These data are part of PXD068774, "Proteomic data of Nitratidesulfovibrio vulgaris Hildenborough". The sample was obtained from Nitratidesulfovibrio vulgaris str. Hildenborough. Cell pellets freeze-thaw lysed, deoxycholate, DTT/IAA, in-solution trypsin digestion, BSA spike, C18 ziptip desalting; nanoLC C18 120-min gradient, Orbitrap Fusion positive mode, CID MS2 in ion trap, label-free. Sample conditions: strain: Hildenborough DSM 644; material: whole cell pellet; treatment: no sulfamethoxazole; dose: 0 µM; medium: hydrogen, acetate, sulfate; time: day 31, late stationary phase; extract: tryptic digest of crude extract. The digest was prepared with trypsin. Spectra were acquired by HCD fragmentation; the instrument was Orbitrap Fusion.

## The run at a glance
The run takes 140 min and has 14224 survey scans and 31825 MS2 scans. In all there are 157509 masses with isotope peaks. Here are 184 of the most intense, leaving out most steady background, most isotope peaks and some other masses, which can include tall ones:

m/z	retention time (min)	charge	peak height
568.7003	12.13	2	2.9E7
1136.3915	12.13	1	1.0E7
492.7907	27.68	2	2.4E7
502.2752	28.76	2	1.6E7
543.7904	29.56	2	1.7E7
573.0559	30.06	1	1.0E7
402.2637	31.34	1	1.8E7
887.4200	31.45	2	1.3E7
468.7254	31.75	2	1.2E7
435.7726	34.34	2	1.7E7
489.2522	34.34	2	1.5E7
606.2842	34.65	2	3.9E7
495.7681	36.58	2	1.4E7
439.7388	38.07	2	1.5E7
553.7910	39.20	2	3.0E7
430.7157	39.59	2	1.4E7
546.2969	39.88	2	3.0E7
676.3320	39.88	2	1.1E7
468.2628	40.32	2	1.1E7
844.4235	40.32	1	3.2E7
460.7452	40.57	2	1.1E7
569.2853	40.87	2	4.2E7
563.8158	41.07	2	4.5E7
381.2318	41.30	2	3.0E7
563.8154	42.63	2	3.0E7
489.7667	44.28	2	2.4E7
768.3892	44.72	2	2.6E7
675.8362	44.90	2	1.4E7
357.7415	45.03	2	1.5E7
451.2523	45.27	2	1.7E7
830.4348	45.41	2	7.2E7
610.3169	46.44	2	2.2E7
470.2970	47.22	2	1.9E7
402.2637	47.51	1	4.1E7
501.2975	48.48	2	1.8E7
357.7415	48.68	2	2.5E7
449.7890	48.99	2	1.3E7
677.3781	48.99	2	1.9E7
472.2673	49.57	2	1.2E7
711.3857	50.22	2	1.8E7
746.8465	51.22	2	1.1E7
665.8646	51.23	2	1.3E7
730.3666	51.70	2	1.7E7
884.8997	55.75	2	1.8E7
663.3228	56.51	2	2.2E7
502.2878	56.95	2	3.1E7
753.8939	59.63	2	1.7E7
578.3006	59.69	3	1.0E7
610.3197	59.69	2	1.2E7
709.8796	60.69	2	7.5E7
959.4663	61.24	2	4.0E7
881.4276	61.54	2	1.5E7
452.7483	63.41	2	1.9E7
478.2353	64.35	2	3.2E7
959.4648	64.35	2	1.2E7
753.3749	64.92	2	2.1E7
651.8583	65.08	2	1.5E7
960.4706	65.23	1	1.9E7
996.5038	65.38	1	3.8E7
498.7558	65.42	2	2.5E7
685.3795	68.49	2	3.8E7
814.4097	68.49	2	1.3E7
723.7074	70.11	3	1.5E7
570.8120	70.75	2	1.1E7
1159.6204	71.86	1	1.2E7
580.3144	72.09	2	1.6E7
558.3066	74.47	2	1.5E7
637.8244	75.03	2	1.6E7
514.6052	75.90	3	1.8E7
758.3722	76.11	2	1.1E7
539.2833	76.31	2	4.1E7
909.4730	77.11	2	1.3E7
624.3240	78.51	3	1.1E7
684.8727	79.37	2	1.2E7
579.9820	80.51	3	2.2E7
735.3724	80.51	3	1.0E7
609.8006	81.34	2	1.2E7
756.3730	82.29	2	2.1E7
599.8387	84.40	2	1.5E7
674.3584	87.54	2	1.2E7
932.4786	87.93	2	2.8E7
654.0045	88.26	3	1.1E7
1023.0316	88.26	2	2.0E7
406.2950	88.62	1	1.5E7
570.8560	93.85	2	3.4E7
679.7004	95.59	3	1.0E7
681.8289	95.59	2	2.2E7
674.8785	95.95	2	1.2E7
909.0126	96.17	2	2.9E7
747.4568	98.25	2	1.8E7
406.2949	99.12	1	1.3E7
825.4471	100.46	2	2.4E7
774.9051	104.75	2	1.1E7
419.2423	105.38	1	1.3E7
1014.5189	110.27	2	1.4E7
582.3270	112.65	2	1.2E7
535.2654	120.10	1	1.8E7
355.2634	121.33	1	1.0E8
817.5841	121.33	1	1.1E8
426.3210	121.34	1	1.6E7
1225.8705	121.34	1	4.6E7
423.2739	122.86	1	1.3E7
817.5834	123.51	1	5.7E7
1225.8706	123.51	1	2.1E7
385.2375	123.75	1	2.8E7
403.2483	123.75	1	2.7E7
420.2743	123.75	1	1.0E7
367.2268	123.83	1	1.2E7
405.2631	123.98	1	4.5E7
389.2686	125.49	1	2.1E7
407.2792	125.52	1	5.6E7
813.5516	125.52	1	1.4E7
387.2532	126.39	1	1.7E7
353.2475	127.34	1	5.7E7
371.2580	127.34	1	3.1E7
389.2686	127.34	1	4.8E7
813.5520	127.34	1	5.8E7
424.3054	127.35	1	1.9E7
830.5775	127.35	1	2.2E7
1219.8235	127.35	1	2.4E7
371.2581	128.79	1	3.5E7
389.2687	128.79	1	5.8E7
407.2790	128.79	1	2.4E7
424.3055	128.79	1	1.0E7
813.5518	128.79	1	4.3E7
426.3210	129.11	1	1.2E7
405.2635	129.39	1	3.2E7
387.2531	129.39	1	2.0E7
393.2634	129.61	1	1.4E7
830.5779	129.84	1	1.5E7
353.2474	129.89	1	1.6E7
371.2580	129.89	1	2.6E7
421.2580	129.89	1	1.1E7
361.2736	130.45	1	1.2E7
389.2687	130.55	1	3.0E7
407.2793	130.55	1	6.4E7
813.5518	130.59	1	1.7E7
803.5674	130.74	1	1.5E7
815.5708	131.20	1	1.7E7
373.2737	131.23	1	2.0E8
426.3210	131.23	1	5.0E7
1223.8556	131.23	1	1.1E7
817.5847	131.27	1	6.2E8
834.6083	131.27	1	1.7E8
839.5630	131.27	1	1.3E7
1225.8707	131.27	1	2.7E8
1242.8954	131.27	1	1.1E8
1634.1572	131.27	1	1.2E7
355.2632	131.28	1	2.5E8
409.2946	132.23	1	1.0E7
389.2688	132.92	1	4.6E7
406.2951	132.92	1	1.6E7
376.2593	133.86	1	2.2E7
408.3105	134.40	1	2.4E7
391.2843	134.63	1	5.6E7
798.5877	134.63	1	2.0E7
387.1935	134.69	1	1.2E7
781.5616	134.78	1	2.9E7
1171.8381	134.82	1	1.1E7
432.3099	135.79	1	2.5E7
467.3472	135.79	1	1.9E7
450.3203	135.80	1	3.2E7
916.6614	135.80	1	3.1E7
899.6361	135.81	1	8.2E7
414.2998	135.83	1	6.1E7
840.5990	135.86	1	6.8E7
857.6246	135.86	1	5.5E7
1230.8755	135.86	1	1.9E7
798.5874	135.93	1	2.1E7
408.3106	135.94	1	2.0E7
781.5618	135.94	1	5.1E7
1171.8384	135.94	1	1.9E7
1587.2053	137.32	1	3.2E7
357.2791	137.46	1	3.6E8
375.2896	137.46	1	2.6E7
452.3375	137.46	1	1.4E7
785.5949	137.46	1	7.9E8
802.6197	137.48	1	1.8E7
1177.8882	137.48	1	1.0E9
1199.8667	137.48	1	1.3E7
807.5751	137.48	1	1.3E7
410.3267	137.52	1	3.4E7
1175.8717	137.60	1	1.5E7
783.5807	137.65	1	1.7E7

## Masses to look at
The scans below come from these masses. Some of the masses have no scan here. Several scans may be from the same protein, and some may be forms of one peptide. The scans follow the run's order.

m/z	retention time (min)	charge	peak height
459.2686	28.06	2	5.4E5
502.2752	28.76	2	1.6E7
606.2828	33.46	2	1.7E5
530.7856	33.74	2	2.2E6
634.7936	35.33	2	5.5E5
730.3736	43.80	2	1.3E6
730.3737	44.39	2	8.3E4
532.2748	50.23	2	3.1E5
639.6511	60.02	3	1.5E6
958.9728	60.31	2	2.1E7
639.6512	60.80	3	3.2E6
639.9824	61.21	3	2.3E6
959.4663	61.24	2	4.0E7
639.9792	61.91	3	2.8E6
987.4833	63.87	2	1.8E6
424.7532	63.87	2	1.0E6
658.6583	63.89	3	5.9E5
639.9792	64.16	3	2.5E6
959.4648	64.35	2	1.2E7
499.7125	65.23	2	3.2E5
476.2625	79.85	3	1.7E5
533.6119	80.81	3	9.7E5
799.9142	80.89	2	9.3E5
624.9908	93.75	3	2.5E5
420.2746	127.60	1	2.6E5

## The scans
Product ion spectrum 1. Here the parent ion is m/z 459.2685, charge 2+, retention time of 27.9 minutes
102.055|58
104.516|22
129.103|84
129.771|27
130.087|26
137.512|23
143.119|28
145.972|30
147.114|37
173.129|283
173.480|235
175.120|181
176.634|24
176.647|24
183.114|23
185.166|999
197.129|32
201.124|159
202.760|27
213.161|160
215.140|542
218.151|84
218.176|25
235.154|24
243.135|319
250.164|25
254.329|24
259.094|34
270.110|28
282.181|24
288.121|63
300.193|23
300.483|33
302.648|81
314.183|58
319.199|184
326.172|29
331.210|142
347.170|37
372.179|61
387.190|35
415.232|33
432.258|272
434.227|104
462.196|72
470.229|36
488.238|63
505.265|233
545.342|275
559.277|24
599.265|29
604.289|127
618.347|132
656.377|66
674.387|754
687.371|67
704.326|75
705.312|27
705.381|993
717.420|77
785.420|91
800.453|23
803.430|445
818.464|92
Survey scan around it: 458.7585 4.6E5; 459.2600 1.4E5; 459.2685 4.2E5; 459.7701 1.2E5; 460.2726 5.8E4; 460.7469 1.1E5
Identified fragments: 129.103: y1-H2O; 130.087: y1-NH3; 147.114: y1; 185.166: a2; 201.124: y2-NH3; 213.161: b2; 218.151: y2; 270.110: int. ADT-H2O; 282.181: b3-H2O; 288.121: int. ADT; 300.193: b3; 319.199: y3; 387.190: int. SLAD; 434.227: y4; 488.238: y5-NH3; 505.265: y5; 618.347: y6; 687.371: y7-H2O; 705.381: y7; 800.453: y8-H2O; 818.464: y8
Matches:
1. VISLADTAK | confident, 99%
From: OmpA family protein (DVU_1422, Q72C62)

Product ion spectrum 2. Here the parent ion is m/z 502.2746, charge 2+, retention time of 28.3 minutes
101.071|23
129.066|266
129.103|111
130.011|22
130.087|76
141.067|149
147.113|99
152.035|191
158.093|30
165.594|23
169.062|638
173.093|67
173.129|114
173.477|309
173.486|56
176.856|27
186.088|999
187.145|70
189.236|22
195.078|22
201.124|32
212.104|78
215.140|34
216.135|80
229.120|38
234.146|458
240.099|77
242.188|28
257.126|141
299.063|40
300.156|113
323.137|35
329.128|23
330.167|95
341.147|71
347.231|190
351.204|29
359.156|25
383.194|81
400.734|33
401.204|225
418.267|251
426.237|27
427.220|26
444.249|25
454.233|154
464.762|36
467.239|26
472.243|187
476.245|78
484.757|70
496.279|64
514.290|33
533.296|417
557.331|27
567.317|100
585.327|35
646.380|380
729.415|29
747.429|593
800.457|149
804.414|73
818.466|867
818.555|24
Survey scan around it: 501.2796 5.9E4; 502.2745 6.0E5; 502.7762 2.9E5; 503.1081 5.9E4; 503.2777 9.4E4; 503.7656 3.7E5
Identified fragments: 101.071: immonium Q; 129.103: y1-H2O; 130.087: y1-NH3; 147.113: y1; 158.093: a2; 169.062: b2-NH3; 173.093: int. AT; 173.129: int. IS-CO; 186.088: b2; 187.145: int. TL-CO; 201.124: int. IS; 215.140: int. TL; 216.135: y2-H2O; 229.120: int. LD; 234.146: y2; 240.099: b3-NH3; 257.126: b3; 300.156: int. LDA; 330.167: int. TLD; 341.147: b4-NH3; 347.231: y3; 400.734: y8-H2O++; 401.204: int. ATLD; 418.267: y4; 454.233: b5-NH3; 464.762: y9-H2O++; 533.296: y5; 646.380: y6; 729.415: y7-H2O; 747.429: y7; 800.457: y8-H2O; 818.466: y8
Matches:
1. GQATLDAISK | confident, 99%
From: OmpA family protein (DVU_1422, Q72C62)

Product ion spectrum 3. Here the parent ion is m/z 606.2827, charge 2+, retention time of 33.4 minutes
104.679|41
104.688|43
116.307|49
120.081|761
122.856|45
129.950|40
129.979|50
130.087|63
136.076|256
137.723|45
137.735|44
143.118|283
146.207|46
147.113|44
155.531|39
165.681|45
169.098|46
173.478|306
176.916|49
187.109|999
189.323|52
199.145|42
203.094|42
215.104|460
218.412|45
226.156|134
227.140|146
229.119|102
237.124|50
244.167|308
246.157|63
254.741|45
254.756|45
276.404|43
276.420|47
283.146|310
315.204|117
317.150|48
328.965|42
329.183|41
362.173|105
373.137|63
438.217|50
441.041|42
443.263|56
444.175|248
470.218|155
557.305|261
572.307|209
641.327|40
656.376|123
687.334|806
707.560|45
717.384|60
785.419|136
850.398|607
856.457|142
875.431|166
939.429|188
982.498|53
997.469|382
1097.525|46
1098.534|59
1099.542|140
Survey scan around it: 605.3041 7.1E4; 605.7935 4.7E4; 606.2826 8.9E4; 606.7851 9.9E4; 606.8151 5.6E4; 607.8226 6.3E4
Identified fragments: 120.081: immonium F; 130.087: y1-NH3; 136.076: immonium Y; 147.113: y1; 169.098: int. AP; 187.109: a2; 215.104: b2; 226.156: y2-H2O; 227.140: y2-NH3; 244.167: y2; 315.204: y3; 362.173: b3; 373.137: int. DEQ; 443.263: y4; 444.175: int. DEQA; 572.307: y5; 687.334: y6; 850.398: y7; 997.469: y8
Matches:
1. DVFYDEQAPK | confident, 99%
From: OmpA family protein (DVU_1422, Q72C62)

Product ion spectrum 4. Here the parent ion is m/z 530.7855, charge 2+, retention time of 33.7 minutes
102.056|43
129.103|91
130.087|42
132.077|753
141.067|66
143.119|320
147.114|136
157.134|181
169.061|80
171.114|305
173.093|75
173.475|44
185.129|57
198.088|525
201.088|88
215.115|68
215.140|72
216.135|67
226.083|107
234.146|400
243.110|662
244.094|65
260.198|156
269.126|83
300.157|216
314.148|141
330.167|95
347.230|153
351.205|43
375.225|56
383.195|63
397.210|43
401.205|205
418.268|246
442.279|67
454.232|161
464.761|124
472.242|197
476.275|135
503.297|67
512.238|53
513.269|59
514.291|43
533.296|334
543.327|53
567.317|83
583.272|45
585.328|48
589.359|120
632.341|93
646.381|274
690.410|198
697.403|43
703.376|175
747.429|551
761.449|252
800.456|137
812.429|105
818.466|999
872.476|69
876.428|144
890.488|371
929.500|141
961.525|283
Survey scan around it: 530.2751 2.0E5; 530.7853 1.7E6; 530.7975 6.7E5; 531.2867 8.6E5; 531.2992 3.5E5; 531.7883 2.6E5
Compared with scan 2, this peptide measures about 57.02 Da heavier. The peaks in common include that scan's y1, y2, y3, y4, y5, y6, y7 and y8. Moved by the same mass: scan 2's b2 to 243.110, b3 to 314.148.
Identified fragments: 129.103: y1-H2O; 130.087: y1-NH3; 147.114: y1; 157.134: int. AI-CO; 173.093: int. AT; 185.129: int. AI; 215.115: a2; 215.140: int. TL; 216.135: y2-H2O; 226.083: b2-NH3; 234.146: y2; 243.110: b2; 300.157: int. LDA; 314.148: b3; 330.167: int. TLD; 347.230: y3; 401.205: int. ATLD; 418.268: y4; 464.761: y9-H2O++; 533.296: y5; 646.381: y6; 747.429: y7; 800.456: y8-H2O; 818.466: y8; 929.500: y9-NH3
Matches:
1. [Carbamidomethyl]-GQATLDAISK | leaning, 70%
From: OmpA family protein (DVU_1422, Q72C62), if the peptide is right

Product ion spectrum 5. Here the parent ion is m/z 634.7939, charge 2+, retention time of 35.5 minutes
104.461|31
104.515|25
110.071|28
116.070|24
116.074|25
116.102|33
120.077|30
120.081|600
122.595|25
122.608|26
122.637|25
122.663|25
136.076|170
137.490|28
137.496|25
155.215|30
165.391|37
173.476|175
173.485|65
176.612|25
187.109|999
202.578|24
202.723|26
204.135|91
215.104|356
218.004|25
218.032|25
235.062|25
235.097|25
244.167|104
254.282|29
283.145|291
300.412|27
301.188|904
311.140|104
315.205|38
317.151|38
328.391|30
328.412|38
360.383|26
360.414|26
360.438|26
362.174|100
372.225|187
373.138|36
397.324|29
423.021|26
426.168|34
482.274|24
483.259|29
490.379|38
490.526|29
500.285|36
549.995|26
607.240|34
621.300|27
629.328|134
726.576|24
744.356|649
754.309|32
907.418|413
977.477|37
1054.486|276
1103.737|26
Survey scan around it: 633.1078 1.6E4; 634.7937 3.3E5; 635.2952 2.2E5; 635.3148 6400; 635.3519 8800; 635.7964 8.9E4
Identified fragments: no assignments
Matches: unidentified

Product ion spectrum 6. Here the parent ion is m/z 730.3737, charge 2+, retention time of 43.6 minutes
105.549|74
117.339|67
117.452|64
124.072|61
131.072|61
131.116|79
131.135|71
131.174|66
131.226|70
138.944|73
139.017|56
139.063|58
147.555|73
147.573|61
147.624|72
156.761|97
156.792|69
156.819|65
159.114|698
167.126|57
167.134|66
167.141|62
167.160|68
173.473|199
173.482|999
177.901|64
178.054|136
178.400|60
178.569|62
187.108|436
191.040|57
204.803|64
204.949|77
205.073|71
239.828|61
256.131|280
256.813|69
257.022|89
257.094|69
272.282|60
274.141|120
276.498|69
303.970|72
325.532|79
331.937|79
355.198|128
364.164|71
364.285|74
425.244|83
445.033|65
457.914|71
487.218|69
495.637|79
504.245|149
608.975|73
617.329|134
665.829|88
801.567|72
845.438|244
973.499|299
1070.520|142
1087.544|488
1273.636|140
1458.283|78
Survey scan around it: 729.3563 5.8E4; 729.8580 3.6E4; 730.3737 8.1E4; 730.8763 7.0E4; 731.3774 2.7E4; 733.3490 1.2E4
Identified fragments: 159.114: a2; 187.108: b2; 256.131: b3-H2O; 274.141: b3; 355.198: b4-H2O; 487.218: y4-NH3; 504.245: y4; 617.329: y5; 845.438: y7; 973.499: y9; 1070.520: y10-NH3; 1087.544: y10; 1273.636: y12
Matches:
1. SVSVNGADLLNNEK | confident, 99%
From: OmpA family protein (DVU_1422, Q72C62)

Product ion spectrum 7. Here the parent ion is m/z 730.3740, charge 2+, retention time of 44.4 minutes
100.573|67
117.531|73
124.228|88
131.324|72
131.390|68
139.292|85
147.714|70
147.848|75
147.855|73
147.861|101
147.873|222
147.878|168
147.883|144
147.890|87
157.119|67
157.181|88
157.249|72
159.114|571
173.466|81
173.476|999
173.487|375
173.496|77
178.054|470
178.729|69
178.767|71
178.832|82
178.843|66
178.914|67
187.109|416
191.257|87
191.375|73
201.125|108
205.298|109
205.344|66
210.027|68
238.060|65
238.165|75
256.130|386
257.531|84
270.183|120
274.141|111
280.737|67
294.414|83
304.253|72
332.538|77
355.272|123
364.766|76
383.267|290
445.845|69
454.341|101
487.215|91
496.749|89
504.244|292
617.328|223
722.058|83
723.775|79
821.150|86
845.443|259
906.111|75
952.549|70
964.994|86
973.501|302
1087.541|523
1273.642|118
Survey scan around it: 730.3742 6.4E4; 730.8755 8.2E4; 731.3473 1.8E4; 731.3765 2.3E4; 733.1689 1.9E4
Same precursor as scan 6. The peaks in common include that scan's b2, b3, y4, y5, y7, y9, y10 and y12.
Identified fragments: 159.114: a2; 187.109: b2; 256.130: b3-H2O; 274.141: b3; 487.215: y4-NH3; 504.244: y4; 617.328: y5; 845.443: y7; 973.501: y9; 1087.541: y10; 1273.642: y12
Matches:
1. SVSVNGADLLNNEK | confident, 99%
From: OmpA family protein (DVU_1422, Q72C62)

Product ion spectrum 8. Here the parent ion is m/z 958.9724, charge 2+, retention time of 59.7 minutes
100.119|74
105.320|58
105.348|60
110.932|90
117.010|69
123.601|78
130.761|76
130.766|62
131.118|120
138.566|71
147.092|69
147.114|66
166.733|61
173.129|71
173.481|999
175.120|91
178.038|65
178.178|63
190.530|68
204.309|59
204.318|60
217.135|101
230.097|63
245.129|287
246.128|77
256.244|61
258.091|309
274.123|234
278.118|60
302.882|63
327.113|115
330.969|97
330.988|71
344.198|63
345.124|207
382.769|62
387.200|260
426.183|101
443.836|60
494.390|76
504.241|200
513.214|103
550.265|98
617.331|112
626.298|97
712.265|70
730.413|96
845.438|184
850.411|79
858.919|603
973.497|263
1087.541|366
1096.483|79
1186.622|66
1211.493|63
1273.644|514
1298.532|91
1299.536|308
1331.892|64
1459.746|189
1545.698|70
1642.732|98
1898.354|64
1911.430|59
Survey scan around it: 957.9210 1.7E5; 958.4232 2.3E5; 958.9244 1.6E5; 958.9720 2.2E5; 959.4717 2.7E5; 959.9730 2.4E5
Relative to scan 7, this peptide measures about 457.20 Da heavier. Recurring here: scan 7's y4, y5, y7, y9, y10 and y12.
Identified fragments: 147.114: y1; 173.129: a2; 327.113: int. SPC[Carbamidomethyl]-H2O; 345.124: int. SPC[Carbamidomethyl]; 504.241: y4; 617.331: y5; 626.298: b6-H2O; 730.413: y6; 845.438: y7; 850.411: y16-NH3++; 858.919: y16++; 973.497: y9; 1087.541: y10; 1186.622: y11; 1273.644: y12; 1459.746: y14
Matches:
1. LSPC[Carbamidomethyl]SVSVNGADLLNNEK | confident, 99%
From: OmpA family protein (DVU_1422, Q72C62)
Probably mixed in: LC[Carbamidomethyl]PFVSDEGC[Carbamidomethyl]TVYPDR (2+, m/z 957.92): 175.120: y1; 274.123: b2; 387.200: y3; 550.265: y4; 1096.483: y9; 1298.532: y11

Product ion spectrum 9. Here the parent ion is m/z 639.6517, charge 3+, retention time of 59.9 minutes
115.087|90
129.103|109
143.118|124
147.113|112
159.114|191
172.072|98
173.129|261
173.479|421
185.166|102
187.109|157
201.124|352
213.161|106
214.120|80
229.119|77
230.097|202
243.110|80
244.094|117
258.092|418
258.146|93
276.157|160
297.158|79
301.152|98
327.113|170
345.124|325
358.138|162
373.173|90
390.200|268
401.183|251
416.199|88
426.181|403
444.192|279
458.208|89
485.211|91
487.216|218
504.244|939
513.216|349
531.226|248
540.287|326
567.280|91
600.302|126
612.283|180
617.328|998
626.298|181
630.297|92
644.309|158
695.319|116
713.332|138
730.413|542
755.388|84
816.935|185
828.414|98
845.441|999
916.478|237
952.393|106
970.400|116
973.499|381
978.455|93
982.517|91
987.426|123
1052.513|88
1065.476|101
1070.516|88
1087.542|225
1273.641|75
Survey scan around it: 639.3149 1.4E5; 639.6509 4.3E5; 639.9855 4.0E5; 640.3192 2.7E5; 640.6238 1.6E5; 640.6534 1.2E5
Same neutral mass as scan 8, at another charge and at about the same time. Shared peaks include that scan's y1, y4, y5, y6, y7, y9, y10 and y12.
Identified fragments: 129.103: y1-H2O; 147.113: y1; 159.114: int. SV-CO; 172.072: int. NG; 173.129: a2; 187.109: int. SV; 201.124: b2; 214.120: int. VN; 229.119: int. DL; 230.097: int. PC[Carbamidomethyl]-CO; 243.110: int. NGA; 244.094: int. NE; 258.092: int. PC[Carbamidomethyl]; 258.146: y2-H2O; 276.157: y2; 301.152: int. SVN; 327.113: int. SPC[Carbamidomethyl]-H2O; 345.124: int. SPC[Carbamidomethyl]; 358.138: int. NNE; 373.173: y3-NH3; 390.200: y3; 444.192: int. PC[Carbamidomethyl]SV; 458.208: b4; 487.216: y4-NH3; 504.244: y4; 531.226: int. PC[Carbamidomethyl]SVS; 600.302: y5-NH3; 617.328: y5; 626.298: b6-H2O; 630.297: int. PC[Carbamidomethyl]SVSV; 644.309: b6; 713.332: b7-H2O; 730.413: y6; 828.414: y7-NH3; 845.441: y7; 916.478: y8; 973.499: y9; 1070.516: y10-NH3; 1087.542: y10; 1273.641: y12
Matches:
1. LSPC[Carbamidomethyl]SVSVNGADLLNNEK | confident, 99%
From: OmpA family protein (DVU_1422, Q72C62)

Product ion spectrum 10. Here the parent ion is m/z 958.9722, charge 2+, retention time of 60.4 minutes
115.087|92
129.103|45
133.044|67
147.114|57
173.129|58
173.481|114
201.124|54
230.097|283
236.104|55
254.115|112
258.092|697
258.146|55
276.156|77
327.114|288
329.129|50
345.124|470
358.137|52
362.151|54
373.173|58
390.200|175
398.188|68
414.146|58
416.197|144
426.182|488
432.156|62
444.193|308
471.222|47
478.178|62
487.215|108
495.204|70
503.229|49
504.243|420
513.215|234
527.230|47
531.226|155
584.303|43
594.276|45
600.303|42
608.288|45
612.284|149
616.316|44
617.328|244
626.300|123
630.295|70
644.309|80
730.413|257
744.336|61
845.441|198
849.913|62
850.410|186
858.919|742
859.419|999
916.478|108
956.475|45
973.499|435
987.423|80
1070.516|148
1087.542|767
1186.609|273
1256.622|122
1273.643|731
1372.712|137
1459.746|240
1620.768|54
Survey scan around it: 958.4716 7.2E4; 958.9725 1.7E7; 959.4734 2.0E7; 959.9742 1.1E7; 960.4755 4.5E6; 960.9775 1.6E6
The same precursor as scan 8. Recurring here: that scan's y6, y7, y9, y10, y11, y12, y14 and y16++.
Identified fragments: 129.103: y1-H2O; 133.044: immonium C(cam); 147.114: y1; 173.129: a2; 201.124: b2; 230.097: int. PC[Carbamidomethyl]-CO; 258.092: int. PC[Carbamidomethyl]; 258.146: y2-H2O; 276.156: y2; 327.114: int. SPC[Carbamidomethyl]-H2O; 345.124: int. SPC[Carbamidomethyl]; 358.137: int. NNE; 373.173: y3-NH3; 390.200: y3; 432.156: int. SPC[Carbamidomethyl]S; 444.193: int. PC[Carbamidomethyl]SV; 471.222: int. LNNE; 487.215: y4-NH3; 504.243: y4; 527.230: b5-H2O; 531.226: int. PC[Carbamidomethyl]SVS; 600.303: y5-NH3; 616.316: a6; 617.328: y5; 626.300: b6-H2O; 630.295: int. PC[Carbamidomethyl]SVSV; 644.309: b6; 730.413: y6; 845.441: y7; 849.913: y16-H2O++; 850.410: y16-NH3++; 858.919: y16++; 859.419: y16++ 13C; 916.478: y8; 956.475: y9-NH3; 973.499: y9; 1070.516: y10-NH3; 1087.542: y10; 1186.609: y11; 1256.622: y12-NH3; 1273.643: y12; 1372.712: y13; 1459.746: y14
Matches:
1. LSPC[Carbamidomethyl]SVSVNGADLLNNEK | confident, 99%
From: OmpA family protein (DVU_1422, Q72C62)

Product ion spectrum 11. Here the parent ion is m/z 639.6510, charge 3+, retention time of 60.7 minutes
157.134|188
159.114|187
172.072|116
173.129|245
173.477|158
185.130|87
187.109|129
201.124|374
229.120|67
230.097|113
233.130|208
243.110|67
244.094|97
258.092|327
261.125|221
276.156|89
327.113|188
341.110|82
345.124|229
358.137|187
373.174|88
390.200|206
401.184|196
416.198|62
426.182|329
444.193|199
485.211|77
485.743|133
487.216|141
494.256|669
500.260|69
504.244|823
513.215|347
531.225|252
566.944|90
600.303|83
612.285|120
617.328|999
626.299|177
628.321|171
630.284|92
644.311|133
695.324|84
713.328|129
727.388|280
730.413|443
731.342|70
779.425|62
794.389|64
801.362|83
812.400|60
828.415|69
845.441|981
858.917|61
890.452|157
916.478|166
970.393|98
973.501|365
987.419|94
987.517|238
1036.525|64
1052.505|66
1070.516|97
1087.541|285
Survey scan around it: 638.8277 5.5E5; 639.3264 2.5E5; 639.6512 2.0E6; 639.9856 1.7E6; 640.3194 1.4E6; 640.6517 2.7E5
The same neutral mass as scan 8, at another charge. Shared peaks include that scan's y4, y5, y6, y7, y9, y10 and y16++.
Identified fragments: 159.114: int. SV-CO; 172.072: int. NG; 173.129: a2; 187.109: int. SV; 201.124: b2; 229.120: int. DL; 230.097: int. PC[Carbamidomethyl]-CO; 243.110: int. NGA; 244.094: int. NE; 258.092: int. PC[Carbamidomethyl]; 276.156: y2; 327.113: int. SPC[Carbamidomethyl]-H2O; 345.124: int. SPC[Carbamidomethyl]; 358.137: int. NNE; 373.174: y3-NH3; 390.200: y3; 444.193: int. PC[Carbamidomethyl]SV; 487.216: y4-NH3; 504.244: y4; 531.225: int. PC[Carbamidomethyl]SVS; 600.303: y5-NH3; 617.328: y5; 626.299: b6-H2O; 628.321: y12-H2O++; 644.311: b6; 713.328: b7-H2O; 730.413: y6; 731.342: b7; 812.400: b8-H2O; 828.415: y7-NH3; 845.441: y7; 858.917: y16++; 916.478: y8; 973.501: y9; 1070.516: y10-NH3; 1087.541: y10
Matches:
1. LSPC[Carbamidomethyl]SVSVNGADLLNNEK | confident, 99%
From: OmpA family protein (DVU_1422, Q72C62)

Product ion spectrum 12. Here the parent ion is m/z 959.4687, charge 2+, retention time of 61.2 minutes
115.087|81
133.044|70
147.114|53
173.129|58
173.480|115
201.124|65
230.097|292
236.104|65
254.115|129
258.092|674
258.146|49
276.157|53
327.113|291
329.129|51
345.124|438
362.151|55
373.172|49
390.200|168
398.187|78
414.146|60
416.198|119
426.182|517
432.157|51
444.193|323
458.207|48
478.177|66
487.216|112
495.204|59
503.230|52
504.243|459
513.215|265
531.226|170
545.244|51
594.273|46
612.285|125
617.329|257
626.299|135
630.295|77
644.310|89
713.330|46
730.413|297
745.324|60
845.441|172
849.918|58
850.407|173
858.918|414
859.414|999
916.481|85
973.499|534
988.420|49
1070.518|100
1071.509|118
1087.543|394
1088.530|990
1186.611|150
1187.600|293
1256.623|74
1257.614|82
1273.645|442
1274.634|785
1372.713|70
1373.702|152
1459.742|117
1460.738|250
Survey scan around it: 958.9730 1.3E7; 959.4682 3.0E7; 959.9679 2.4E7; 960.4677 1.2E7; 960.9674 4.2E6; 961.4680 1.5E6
Compared with scan 9, the neutral mass is about 0.99 Da heavier. Recurring here: that scan's y2, y3, y4, y5, y6, y7, y8 and y9. Moved by the same mass: scan 9's y10 to 1088.530, y12 to 1274.634.
Identified fragments: 133.044: immonium C(cam); 147.114: y1; 173.129: a2; 201.124: b2; 230.097: int. PC[Carbamidomethyl]-CO; 258.092: int. PC[Carbamidomethyl]; 258.146: y2-H2O; 276.157: y2; 327.113: int. SPC[Carbamidomethyl]-H2O; 345.124: int. SPC[Carbamidomethyl]; 373.172: y3-NH3; 390.200: y3; 432.157: int. SPC[Carbamidomethyl]S; 444.193: int. PC[Carbamidomethyl]SV; 458.207: b4; 487.216: y4-NH3; 504.243: y4; 531.226: int. PC[Carbamidomethyl]SVS; 545.244: b5; 617.329: y5; 626.299: b6-H2O; 630.295: int. PC[Carbamidomethyl]SVSV; 644.310: b6; 713.330: b7-H2O; 730.413: y6; 845.441: y7; 850.407: y16-H2O++; 859.414: y16++; 916.481: y8; 973.499: y9; 1070.518: y10-H2O; 1071.509: y10-NH3; 1088.530: y10; 1187.600: y11; 1256.623: y12-H2O; 1257.614: y12-NH3; 1274.634: y12; 1373.702: y13; 1460.738: y14
Matches:
1. LSPC[Carbamidomethyl]SVSVN[Deamidated]GADLLNNEK | fairly confident, 95%
From: OmpA family protein (DVU_1422, Q72C62)

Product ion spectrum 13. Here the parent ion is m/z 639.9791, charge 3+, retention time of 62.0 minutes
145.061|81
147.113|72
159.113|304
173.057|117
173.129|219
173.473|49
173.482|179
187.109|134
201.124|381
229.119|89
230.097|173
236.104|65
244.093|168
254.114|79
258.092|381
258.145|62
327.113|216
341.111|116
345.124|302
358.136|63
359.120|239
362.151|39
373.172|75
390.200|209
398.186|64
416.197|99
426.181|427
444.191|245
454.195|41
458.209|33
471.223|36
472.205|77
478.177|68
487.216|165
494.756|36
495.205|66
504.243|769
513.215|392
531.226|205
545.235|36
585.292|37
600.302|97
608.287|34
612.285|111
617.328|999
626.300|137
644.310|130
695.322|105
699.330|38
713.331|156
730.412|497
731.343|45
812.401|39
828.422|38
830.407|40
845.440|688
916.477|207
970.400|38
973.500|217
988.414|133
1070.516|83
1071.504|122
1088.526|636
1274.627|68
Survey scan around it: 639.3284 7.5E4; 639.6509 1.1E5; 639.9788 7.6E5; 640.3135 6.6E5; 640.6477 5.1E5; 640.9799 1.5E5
The same neutral mass as scan 12, at another charge. The peaks in common include that scan's y4, y5, y6, y7, y8, y9, y10 and y12.
Identified fragments: 145.061: int. N[Deamidated]G-CO; 147.113: y1; 159.113: int. SV-CO; 173.057: int. N[Deamidated]G; 173.129: a2; 187.109: int. SV; 201.124: b2; 229.119: int. DL; 230.097: int. PC[Carbamidomethyl]-CO; 244.093: int. NE; 258.092: int. PC[Carbamidomethyl]; 258.145: y2-H2O; 327.113: int. SPC[Carbamidomethyl]-H2O; 345.124: int. SPC[Carbamidomethyl]; 358.136: int. NNE; 359.120: int. N[Deamidated]GAD; 373.172: y3-NH3; 390.200: y3; 444.191: int. PC[Carbamidomethyl]SV; 458.209: b4; 471.223: int. LNNE; 487.216: y4-NH3; 504.243: y4; 531.226: int. PC[Carbamidomethyl]SVS; 585.292: y11-H2O++; 600.302: y5-NH3; 617.328: y5; 626.300: b6-H2O; 644.310: b6; 713.331: b7-H2O; 730.412: y6; 731.343: b7; 812.401: b8-H2O; 830.407: b8; 845.440: y7; 916.477: y8; 973.500: y9; 1070.516: y10-H2O; 1071.504: y10-NH3; 1088.526: y10; 1274.627: y12
Matches:
1. LSPC[Carbamidomethyl]SVSVN[Deamidated]GADLLNNEK | confident, 99%
From: OmpA family protein (DVU_1422, Q72C62)

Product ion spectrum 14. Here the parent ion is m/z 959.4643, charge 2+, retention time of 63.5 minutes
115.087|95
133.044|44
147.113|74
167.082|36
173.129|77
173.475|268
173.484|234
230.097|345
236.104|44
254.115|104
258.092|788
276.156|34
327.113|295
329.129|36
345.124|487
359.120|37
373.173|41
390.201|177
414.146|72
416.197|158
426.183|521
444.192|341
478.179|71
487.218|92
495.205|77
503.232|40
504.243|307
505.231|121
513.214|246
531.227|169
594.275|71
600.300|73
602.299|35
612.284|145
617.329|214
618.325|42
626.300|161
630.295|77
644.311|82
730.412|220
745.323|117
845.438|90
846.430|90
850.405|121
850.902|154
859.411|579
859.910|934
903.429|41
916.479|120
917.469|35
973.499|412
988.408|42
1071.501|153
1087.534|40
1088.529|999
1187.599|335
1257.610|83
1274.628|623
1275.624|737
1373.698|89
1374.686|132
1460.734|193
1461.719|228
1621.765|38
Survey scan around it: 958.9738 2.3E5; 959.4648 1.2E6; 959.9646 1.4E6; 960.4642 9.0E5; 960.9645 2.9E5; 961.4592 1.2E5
The same neutral mass as scan 13, in a different charge state. Shared peaks include scan 13's y4, y5, y6, y7, y8, y9, y10 and y12.
Identified fragments: 133.044: immonium C(cam); 147.113: y1; 173.129: a2; 230.097: int. PC[Carbamidomethyl]-CO; 258.092: int. PC[Carbamidomethyl]; 276.156: y2; 327.113: int. SPC[Carbamidomethyl]-H2O; 345.124: int. SPC[Carbamidomethyl]; 359.120: int. N[Deamidated]GAD; 373.173: y3-NH3; 390.201: y3; 444.192: int. PC[Carbamidomethyl]SV; 487.218: y4-NH3; 504.243: y4; 531.227: int. PC[Carbamidomethyl]SVS; 600.300: y5-NH3; 617.329: y5; 626.300: b6-H2O; 630.295: int. PC[Carbamidomethyl]SVSV; 644.311: b6; 730.412: y6; 845.438: y7; 850.405: y16-H2O++; 850.902: y16-NH3++; 859.411: y16++; 859.910: y16++ 13C; 916.479: y8; 973.499: y9; 1071.501: y10-NH3; 1088.529: y10; 1187.599: y11; 1257.610: y12-NH3; 1274.628: y12; 1275.624: y12 13C; 1373.698: y13; 1460.734: y14
Matches:
1. LSPC[Carbamidomethyl]SVSVN[Deamidated]GADLLNNEK | confident, 99%
From: OmpA family protein (DVU_1422, Q72C62)

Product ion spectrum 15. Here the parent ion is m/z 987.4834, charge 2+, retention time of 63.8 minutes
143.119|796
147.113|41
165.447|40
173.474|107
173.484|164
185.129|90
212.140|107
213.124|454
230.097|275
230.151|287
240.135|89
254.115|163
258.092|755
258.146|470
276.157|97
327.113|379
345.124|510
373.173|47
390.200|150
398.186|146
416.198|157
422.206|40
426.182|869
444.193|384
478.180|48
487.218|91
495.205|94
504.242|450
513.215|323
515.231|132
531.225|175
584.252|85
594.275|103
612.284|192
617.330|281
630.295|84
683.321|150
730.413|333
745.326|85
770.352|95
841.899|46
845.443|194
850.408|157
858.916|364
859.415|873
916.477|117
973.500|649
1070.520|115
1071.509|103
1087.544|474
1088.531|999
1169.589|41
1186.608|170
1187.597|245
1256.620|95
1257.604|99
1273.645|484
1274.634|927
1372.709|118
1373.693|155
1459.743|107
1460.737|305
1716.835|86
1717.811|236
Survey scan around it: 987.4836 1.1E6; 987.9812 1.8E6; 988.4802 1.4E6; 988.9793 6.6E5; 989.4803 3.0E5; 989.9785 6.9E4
Compared with scan 9, this peptide measures about 57.02 Da heavier. Recurring here: scan 9's y4, y5, y6, y7, y8, y9, y10 and y12. Shifted by that mass: that scan's b2 to 258.146, b4 to 515.231.
Identified fragments: 143.119: a1; 147.113: y1; 230.097: int. PC[Carbamidomethyl]-CO; 230.151: a2; 240.135: b2-H2O; 258.092: int. PC[Carbamidomethyl]; 258.146: b2; 276.157: y2; 327.113: int. SPC[Carbamidomethyl]-H2O; 345.124: int. SPC[Carbamidomethyl]; 373.173: y3-NH3; 390.200: y3; 444.193: int. PC[Carbamidomethyl]SV; 487.218: y4-NH3; 504.242: y4; 515.231: b4; 531.225: int. PC[Carbamidomethyl]SVS; 584.252: b5-H2O; 617.330: y5; 630.295: int. PC[Carbamidomethyl]SVSV; 683.321: b6-H2O; 730.413: y6; 770.352: b7-H2O; 845.443: y7; 850.408: y16-NH3++; 858.916: y16++; 916.477: y8; 973.500: y9; 1070.520: y10-NH3; 1087.544: y10; 1169.589: y11-NH3; 1186.608: y11; 1256.620: y12-NH3; 1273.645: y12; 1372.709: y13; 1459.743: y14; 1716.835: y16
Matches:
1. [Carbamidomethyl]-LSPC[Carbamidomethyl]SVSVNGADLLNNEK | leaning, 75%
From: OmpA family protein (DVU_1422, Q72C62), if the peptide is right

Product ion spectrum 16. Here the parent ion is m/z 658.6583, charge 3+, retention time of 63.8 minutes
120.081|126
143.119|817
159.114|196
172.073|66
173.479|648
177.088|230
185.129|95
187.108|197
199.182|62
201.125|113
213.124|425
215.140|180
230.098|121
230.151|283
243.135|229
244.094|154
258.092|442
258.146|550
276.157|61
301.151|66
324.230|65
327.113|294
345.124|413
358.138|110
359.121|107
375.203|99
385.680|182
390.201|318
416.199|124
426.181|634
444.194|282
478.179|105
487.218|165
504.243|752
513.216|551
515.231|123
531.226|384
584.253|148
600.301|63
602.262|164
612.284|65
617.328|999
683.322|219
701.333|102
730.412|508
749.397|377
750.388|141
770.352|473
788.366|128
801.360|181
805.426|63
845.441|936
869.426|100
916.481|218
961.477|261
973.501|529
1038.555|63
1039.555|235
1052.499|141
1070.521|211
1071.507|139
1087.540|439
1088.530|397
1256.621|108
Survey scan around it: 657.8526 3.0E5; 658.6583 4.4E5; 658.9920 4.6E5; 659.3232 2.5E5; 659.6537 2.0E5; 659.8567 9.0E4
Against scan 9, the neutral mass is about 57.02 Da heavier. Shared peaks include that scan's y3, y4, y5, y6, y7, y8, y9 and y10. Shifted by that mass: that scan's b2 to 258.146, b4 to 515.231, b6 to 701.333.
Identified fragments: 143.119: a1; 159.114: int. SV-CO; 172.073: int. NG; 187.108: int. SV; 230.098: int. PC[Carbamidomethyl]-CO; 230.151: a2; 244.094: int. NE; 258.092: int. PC[Carbamidomethyl]; 258.146: b2; 276.157: y2; 301.151: int. SVN; 327.113: int. SPC[Carbamidomethyl]-H2O; 345.124: int. SPC[Carbamidomethyl]; 358.138: int. NNE; 390.201: y3; 444.194: int. PC[Carbamidomethyl]SV; 487.218: y4-NH3; 504.243: y4; 515.231: b4; 531.226: int. PC[Carbamidomethyl]SVS; 584.253: b5-H2O; 600.301: y5-NH3; 602.262: b5; 617.328: y5; 683.322: b6-H2O; 701.333: b6; 730.412: y6; 770.352: b7-H2O; 788.366: b7; 845.441: y7; 869.426: b8-H2O; 916.481: y8; 973.501: y9; 1070.521: y10-NH3; 1087.540: y10; 1256.621: y12-NH3
Matches:
1. [Carbamidomethyl]-LSPC[Carbamidomethyl]SVSVNGADLLNNEK | tentative, 60%
From: OmpA family protein (DVU_1422, Q72C62), if the peptide is right

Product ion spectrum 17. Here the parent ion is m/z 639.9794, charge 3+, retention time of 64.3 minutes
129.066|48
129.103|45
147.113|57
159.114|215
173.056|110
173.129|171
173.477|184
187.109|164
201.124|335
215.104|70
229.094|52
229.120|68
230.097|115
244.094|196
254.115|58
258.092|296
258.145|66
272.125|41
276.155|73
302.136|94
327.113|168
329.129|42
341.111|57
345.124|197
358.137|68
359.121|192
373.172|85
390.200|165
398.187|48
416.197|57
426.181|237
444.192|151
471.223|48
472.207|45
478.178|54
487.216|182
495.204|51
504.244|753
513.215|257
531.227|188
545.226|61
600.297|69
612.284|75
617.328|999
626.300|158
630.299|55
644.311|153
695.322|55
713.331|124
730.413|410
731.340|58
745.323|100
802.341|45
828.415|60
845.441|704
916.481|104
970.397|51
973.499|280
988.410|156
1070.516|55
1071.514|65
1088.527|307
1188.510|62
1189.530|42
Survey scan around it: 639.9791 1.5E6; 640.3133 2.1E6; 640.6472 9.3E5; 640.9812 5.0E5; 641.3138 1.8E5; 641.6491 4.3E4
Same precursor as scan 13, but 2 min later. The peaks in common include scan 13's y3, y4, y5, y6, y7, y8, y9 and y10.
Identified fragments: 129.066: int. GA; 129.103: y1-H2O; 147.113: y1; 159.114: int. SV-CO; 173.056: int. N[Deamidated]G; 173.129: a2; 187.109: int. SV; 201.124: b2; 215.104: int. VN[Deamidated]; 229.094: int. NN; 229.120: int. DL; 230.097: int. PC[Carbamidomethyl]-CO; 244.094: int. NE; 258.092: int. PC[Carbamidomethyl]; 258.145: y2-H2O; 272.125: int. VN[Deamidated]G; 276.155: y2; 302.136: int. SVN[Deamidated]; 327.113: int. SPC[Carbamidomethyl]-H2O; 345.124: int. SPC[Carbamidomethyl]; 358.137: int. NNE; 359.121: int. N[Deamidated]GAD; 373.172: y3-NH3; 390.200: y3; 444.192: int. PC[Carbamidomethyl]SV; 471.223: int. LNNE; 487.216: y4-NH3; 504.244: y4; 531.227: int. PC[Carbamidomethyl]SVS; 600.297: y5-NH3; 617.328: y5; 626.300: b6-H2O; 630.299: int. PC[Carbamidomethyl]SVSV; 644.311: b6; 713.331: b7-H2O; 730.413: y6; 731.340: b7; 828.415: y7-NH3; 845.441: y7; 916.481: y8; 973.499: y9; 1070.516: y10-H2O; 1071.514: y10-H2O 13C; 1088.527: y10
Matches:
1. LSPC[Carbamidomethyl]SVSVN[Deamidated]GADLLNNEK | confident, 99%
From: OmpA family protein (DVU_1422, Q72C62)

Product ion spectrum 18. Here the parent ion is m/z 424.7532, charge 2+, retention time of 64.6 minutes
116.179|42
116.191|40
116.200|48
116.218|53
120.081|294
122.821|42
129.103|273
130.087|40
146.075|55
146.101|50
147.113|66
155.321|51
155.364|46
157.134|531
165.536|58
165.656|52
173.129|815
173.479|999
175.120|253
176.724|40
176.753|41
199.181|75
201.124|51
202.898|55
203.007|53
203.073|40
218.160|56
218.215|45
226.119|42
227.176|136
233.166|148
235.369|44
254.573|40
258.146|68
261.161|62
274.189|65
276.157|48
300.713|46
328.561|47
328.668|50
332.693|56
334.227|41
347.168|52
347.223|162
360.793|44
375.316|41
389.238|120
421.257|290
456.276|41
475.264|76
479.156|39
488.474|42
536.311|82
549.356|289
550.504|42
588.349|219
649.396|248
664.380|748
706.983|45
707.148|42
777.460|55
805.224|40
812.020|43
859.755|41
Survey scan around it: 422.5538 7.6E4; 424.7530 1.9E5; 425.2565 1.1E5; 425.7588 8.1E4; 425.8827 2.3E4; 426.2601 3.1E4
Identified fragments: 120.081: immonium F; 157.134: a2; 175.120: y1; 274.189: y2; 332.693: y5++; 389.238: y6++; 421.257: y3; 549.356: y4; 664.380: y5; 777.460: y6
Matches:
1. ALDKFVR | confident, 99%
From: OmpA family protein (DVU_1422, Q72C62)

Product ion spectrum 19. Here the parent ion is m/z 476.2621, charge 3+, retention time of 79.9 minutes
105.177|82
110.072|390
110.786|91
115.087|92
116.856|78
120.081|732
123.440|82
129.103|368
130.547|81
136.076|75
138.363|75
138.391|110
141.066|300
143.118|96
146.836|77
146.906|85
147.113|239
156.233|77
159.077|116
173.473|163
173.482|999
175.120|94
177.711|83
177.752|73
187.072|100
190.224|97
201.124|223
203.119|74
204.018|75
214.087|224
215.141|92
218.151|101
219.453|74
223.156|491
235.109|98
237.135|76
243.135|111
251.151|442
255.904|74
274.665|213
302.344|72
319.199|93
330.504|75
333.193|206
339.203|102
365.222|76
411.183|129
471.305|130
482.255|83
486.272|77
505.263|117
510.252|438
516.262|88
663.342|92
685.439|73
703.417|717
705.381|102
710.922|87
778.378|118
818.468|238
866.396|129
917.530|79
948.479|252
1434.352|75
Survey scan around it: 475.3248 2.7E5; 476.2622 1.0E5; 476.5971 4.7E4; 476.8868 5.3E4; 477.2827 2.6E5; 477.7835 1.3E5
Relative to scan 1, this peptide measures about 509.24 Da heavier. The peaks in common include scan 1's y1, y2, y3, y5, y7 and y8.
Identified fragments: 110.072: immonium H; 129.103: y1-H2O; 147.113: y1; 201.124: y2-NH3; 218.151: y2; 319.199: y3; 482.255: a4; 505.263: y5; 510.252: b4; 705.381: y7; 818.468: y8; 917.530: y9
Matches:
1. VC[Carbamidomethyl]IHVISLADTAK | confident, 99%
From: OmpA family protein (DVU_1422, Q72C62)

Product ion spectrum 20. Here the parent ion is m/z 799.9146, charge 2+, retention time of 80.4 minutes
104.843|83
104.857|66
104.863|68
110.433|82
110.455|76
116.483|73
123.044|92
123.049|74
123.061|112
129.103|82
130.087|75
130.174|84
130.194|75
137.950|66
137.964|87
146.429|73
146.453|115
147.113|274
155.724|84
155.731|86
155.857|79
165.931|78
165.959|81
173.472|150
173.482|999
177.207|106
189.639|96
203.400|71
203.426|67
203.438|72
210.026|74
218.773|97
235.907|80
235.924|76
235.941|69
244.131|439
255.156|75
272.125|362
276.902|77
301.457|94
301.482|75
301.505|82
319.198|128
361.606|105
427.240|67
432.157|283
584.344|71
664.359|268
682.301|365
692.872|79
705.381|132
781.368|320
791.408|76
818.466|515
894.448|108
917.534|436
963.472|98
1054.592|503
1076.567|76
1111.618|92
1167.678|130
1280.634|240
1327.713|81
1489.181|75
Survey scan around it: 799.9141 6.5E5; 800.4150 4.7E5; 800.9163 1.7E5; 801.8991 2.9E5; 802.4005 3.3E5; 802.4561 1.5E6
Identified fragments: 129.103: y1-H2O; 130.087: y1-NH3; 147.113: y1; 244.131: a2; 272.125: b2; 319.198: y3; 432.157: b3; 584.344: y11++; 664.359: y12++; 682.301: b5; 705.381: y7; 781.368: b6; 791.408: parent-NH3++; 818.466: y8; 894.448: b7; 917.534: y9; 963.472: b8-H2O; 1054.592: y10; 1076.567: b9-H2O; 1167.678: y11; 1280.634: b11; 1327.713: y12
Matches:
1. [Carbamidomethyl]-DVC[Carbamidomethyl]IHVISLADTAK | tentative, 45%
2. D[Carbamidomethyl]VC[Carbamidomethyl]IHVISLADTAK | doubtful, 20%
Localization is not certain.
From: OmpA family protein (DVU_1422, Q72C62), if the peptide is right

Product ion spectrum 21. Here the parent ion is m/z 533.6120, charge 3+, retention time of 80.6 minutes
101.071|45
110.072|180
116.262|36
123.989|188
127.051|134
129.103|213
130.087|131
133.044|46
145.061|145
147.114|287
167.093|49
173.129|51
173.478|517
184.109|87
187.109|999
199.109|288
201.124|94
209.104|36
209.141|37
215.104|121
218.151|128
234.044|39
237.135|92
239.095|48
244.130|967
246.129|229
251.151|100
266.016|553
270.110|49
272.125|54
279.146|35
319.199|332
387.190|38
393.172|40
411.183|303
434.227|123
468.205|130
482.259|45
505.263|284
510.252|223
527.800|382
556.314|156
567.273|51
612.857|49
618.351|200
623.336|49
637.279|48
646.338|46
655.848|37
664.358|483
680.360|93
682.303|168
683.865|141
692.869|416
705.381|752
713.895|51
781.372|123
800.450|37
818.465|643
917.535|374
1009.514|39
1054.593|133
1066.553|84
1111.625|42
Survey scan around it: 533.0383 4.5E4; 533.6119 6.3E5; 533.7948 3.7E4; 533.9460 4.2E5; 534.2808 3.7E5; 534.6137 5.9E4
Compared with scan 19, the neutral mass is about 172.05 Da heavier. Recurring here: that scan's y1, y2, y3, y5, y7, y8 and y9. Moved by the same mass: scan 19's b4 to 682.303 (b5 here).
Identified fragments: 110.072: immonium H; 129.103: y1-H2O; 130.087: y1-NH3; 133.044: immonium C(cam); 145.061: a1; 147.114: y1; 201.124: y2-NH3; 209.104: y4-NH3++; 209.141: int. HV-CO; 218.151: y2; 237.135: int. HV; 244.130: a2; 251.151: int. IH; 272.125: b2; 319.199: y3; 387.190: int. SLAD; 411.183: int. C[Carbamidomethyl]IH; 434.227: y4; 505.263: y5; 510.252: int. VC[Carbamidomethyl]IH; 527.800: y10++; 618.351: y6; 655.848: y12-NH3++; 664.358: y12++; 682.303: b5; 705.381: y7; 713.895: y13++; 781.372: b6; 800.450: y8-H2O; 818.465: y8; 917.535: y9; 1054.593: y10
Matches:
1. [Carbamidomethyl]-DVC[Carbamidomethyl]IHVISLADTAK | tentative, 55%
2. DVC[Carbamidomethyl]IH[Carbamidomethyl]VISLADTAK | doubtful, 10%
3. D[Carbamidomethyl]VC[Carbamidomethyl]IHVISLADTAK | doubtful, 5%
Localization is not certain.
From: OmpA family protein (DVU_1422, Q72C62), if the peptide is right

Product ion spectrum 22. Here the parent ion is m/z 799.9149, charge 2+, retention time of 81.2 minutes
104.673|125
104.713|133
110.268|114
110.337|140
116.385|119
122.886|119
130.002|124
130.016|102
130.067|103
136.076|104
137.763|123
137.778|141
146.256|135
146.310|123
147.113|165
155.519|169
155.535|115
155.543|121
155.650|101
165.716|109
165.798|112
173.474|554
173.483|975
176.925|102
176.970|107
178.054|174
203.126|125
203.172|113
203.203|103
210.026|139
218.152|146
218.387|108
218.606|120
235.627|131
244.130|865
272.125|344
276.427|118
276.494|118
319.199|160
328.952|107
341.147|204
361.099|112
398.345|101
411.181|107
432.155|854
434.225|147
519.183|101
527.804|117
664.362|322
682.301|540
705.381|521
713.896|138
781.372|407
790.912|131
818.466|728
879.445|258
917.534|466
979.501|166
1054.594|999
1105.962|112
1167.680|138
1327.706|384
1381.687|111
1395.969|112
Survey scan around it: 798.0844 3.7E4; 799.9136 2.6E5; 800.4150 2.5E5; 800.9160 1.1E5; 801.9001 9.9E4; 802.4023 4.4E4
Compared with scan 19, this peptide measures about 172.05 Da heavier. The peaks in common include that scan's y1, y2, y3, y7, y8 and y9. Shifted by that mass: that scan's b4 to 682.301 (b5 here).
Identified fragments: 147.113: y1; 218.152: y2; 244.130: a2; 272.125: b2; 319.199: y3; 411.181: int. C[Carbamidomethyl]IH; 432.155: b3; 434.225: y4; 527.804: y10++; 664.362: y12++; 682.301: b5; 705.381: y7; 713.896: y13++; 781.372: b6; 790.912: parent-H2O++; 818.466: y8; 917.534: y9; 1054.594: y10; 1167.680: y11; 1327.706: y12; 1381.687: b12
Matches:
1. [Carbamidomethyl]-DVC[Carbamidomethyl]IHVISLADTAK | fairly confident, 85%
From: OmpA family protein (DVU_1422, Q72C62)

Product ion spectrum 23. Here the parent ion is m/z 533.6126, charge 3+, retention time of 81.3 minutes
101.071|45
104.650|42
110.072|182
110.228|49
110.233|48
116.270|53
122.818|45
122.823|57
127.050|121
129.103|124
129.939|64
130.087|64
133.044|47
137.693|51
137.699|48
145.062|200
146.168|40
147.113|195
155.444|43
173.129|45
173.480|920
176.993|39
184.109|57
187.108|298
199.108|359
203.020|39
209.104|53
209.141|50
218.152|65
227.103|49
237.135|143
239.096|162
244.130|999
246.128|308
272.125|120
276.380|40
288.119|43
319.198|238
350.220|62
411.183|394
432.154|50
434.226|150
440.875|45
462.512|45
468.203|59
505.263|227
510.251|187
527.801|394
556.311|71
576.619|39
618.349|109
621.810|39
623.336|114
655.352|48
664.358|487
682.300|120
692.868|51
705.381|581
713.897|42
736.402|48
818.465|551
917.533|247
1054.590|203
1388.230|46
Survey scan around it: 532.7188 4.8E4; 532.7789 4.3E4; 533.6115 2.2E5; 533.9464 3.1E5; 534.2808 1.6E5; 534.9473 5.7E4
Same neutral mass as scan 22, in a different charge state and at about the same time. Recurring here: scan 22's y4, y7, y8, y9, y10, y10++, y12++ and y13++.
Identified fragments: 110.072: immonium H; 129.103: y1-H2O; 130.087: y1-NH3; 133.044: immonium C(cam); 145.062: a1; 147.113: y1; 209.104: y4-NH3++; 209.141: int. HV-CO; 218.152: y2; 237.135: int. HV; 244.130: a2; 272.125: b2; 288.119: int. ADT; 319.198: y3; 350.220: int. IHV; 411.183: int. C[Carbamidomethyl]IH; 432.154: b3; 434.226: y4; 505.263: y5; 510.251: int. VC[Carbamidomethyl]IH; 527.801: y10++; 618.349: y6; 655.352: y12-H2O++; 664.358: y12++; 682.300: b5; 705.381: y7; 713.897: y13++; 818.465: y8; 917.533: y9; 1054.590: y10
Matches:
1. [Carbamidomethyl]-DVC[Carbamidomethyl]IHVISLADTAK | leaning, 75%
2. D[Carbamidomethyl]VC[Carbamidomethyl]IHVISLADTAK | doubtful, 10%
Localization is not certain.
From: OmpA family protein (DVU_1422, Q72C62)

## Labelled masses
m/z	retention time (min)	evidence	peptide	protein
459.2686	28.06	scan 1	VISLADTAK	OmpA family protein (Q72C62)
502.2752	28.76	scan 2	GQATLDAISK	OmpA family protein (Q72C62)
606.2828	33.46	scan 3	DVFYDEQAPK	OmpA family protein (Q72C62)
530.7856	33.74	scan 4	[Carbamidomethyl]-GQATLDAISK (uncertain)	OmpA family protein (Q72C62), if the peptide is right
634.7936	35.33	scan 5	not assigned	-
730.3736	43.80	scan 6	SVSVNGADLLNNEK	OmpA family protein (Q72C62)
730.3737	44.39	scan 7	SVSVNGADLLNNEK	OmpA family protein (Q72C62)
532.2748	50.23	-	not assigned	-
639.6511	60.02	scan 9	LSPC[Carbamidomethyl]SVSVNGADLLNNEK	OmpA family protein (Q72C62)
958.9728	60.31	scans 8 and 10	LSPC[Carbamidomethyl]SVSVNGADLLNNEK	OmpA family protein (Q72C62)
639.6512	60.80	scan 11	LSPC[Carbamidomethyl]SVSVNGADLLNNEK	OmpA family protein (Q72C62)
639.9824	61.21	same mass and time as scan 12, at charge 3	LSPC[Carbamidomethyl]SVSVN[Deamidated]GADLLNNEK	OmpA family protein (Q72C62)
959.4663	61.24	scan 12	LSPC[Carbamidomethyl]SVSVN[Deamidated]GADLLNNEK	OmpA family protein (Q72C62)
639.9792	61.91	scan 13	LSPC[Carbamidomethyl]SVSVN[Deamidated]GADLLNNEK	OmpA family protein (Q72C62)
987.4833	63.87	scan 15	[Carbamidomethyl]-LSPC[Carbamidomethyl]SVSVNGADLLNNEK (uncertain)	OmpA family protein (Q72C62), if the peptide is right
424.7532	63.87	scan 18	ALDKFVR	OmpA family protein (Q72C62)
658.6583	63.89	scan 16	[Carbamidomethyl]-LSPC[Carbamidomethyl]SVSVNGADLLNNEK (uncertain)	OmpA family protein (Q72C62), if the peptide is right
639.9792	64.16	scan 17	LSPC[Carbamidomethyl]SVSVN[Deamidated]GADLLNNEK	OmpA family protein (Q72C62)
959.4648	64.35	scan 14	LSPC[Carbamidomethyl]SVSVN[Deamidated]GADLLNNEK	OmpA family protein (Q72C62)
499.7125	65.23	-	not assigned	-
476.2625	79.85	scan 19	VC[Carbamidomethyl]IHVISLADTAK	OmpA family protein (Q72C62)
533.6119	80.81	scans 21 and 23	[Carbamidomethyl]-DVC[Carbamidomethyl]IHVISLADTAK (site uncertain)	OmpA family protein (Q72C62)
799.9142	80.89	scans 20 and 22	[Carbamidomethyl]-DVC[Carbamidomethyl]IHVISLADTAK	OmpA family protein (Q72C62)
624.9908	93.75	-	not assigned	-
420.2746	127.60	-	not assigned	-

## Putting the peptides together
- Scans 1, 2, 3, 6, 7, 8, 9, 10, 11, 12, 13, 14, 17, 18, 19, 22 and 23: 8 peptides of OmpA family protein (DVU_1422, Q72C62). These scans cover residues 181-239 of its 357 residues. Scans 4, 15, 16, 20 and 21 may belong here too.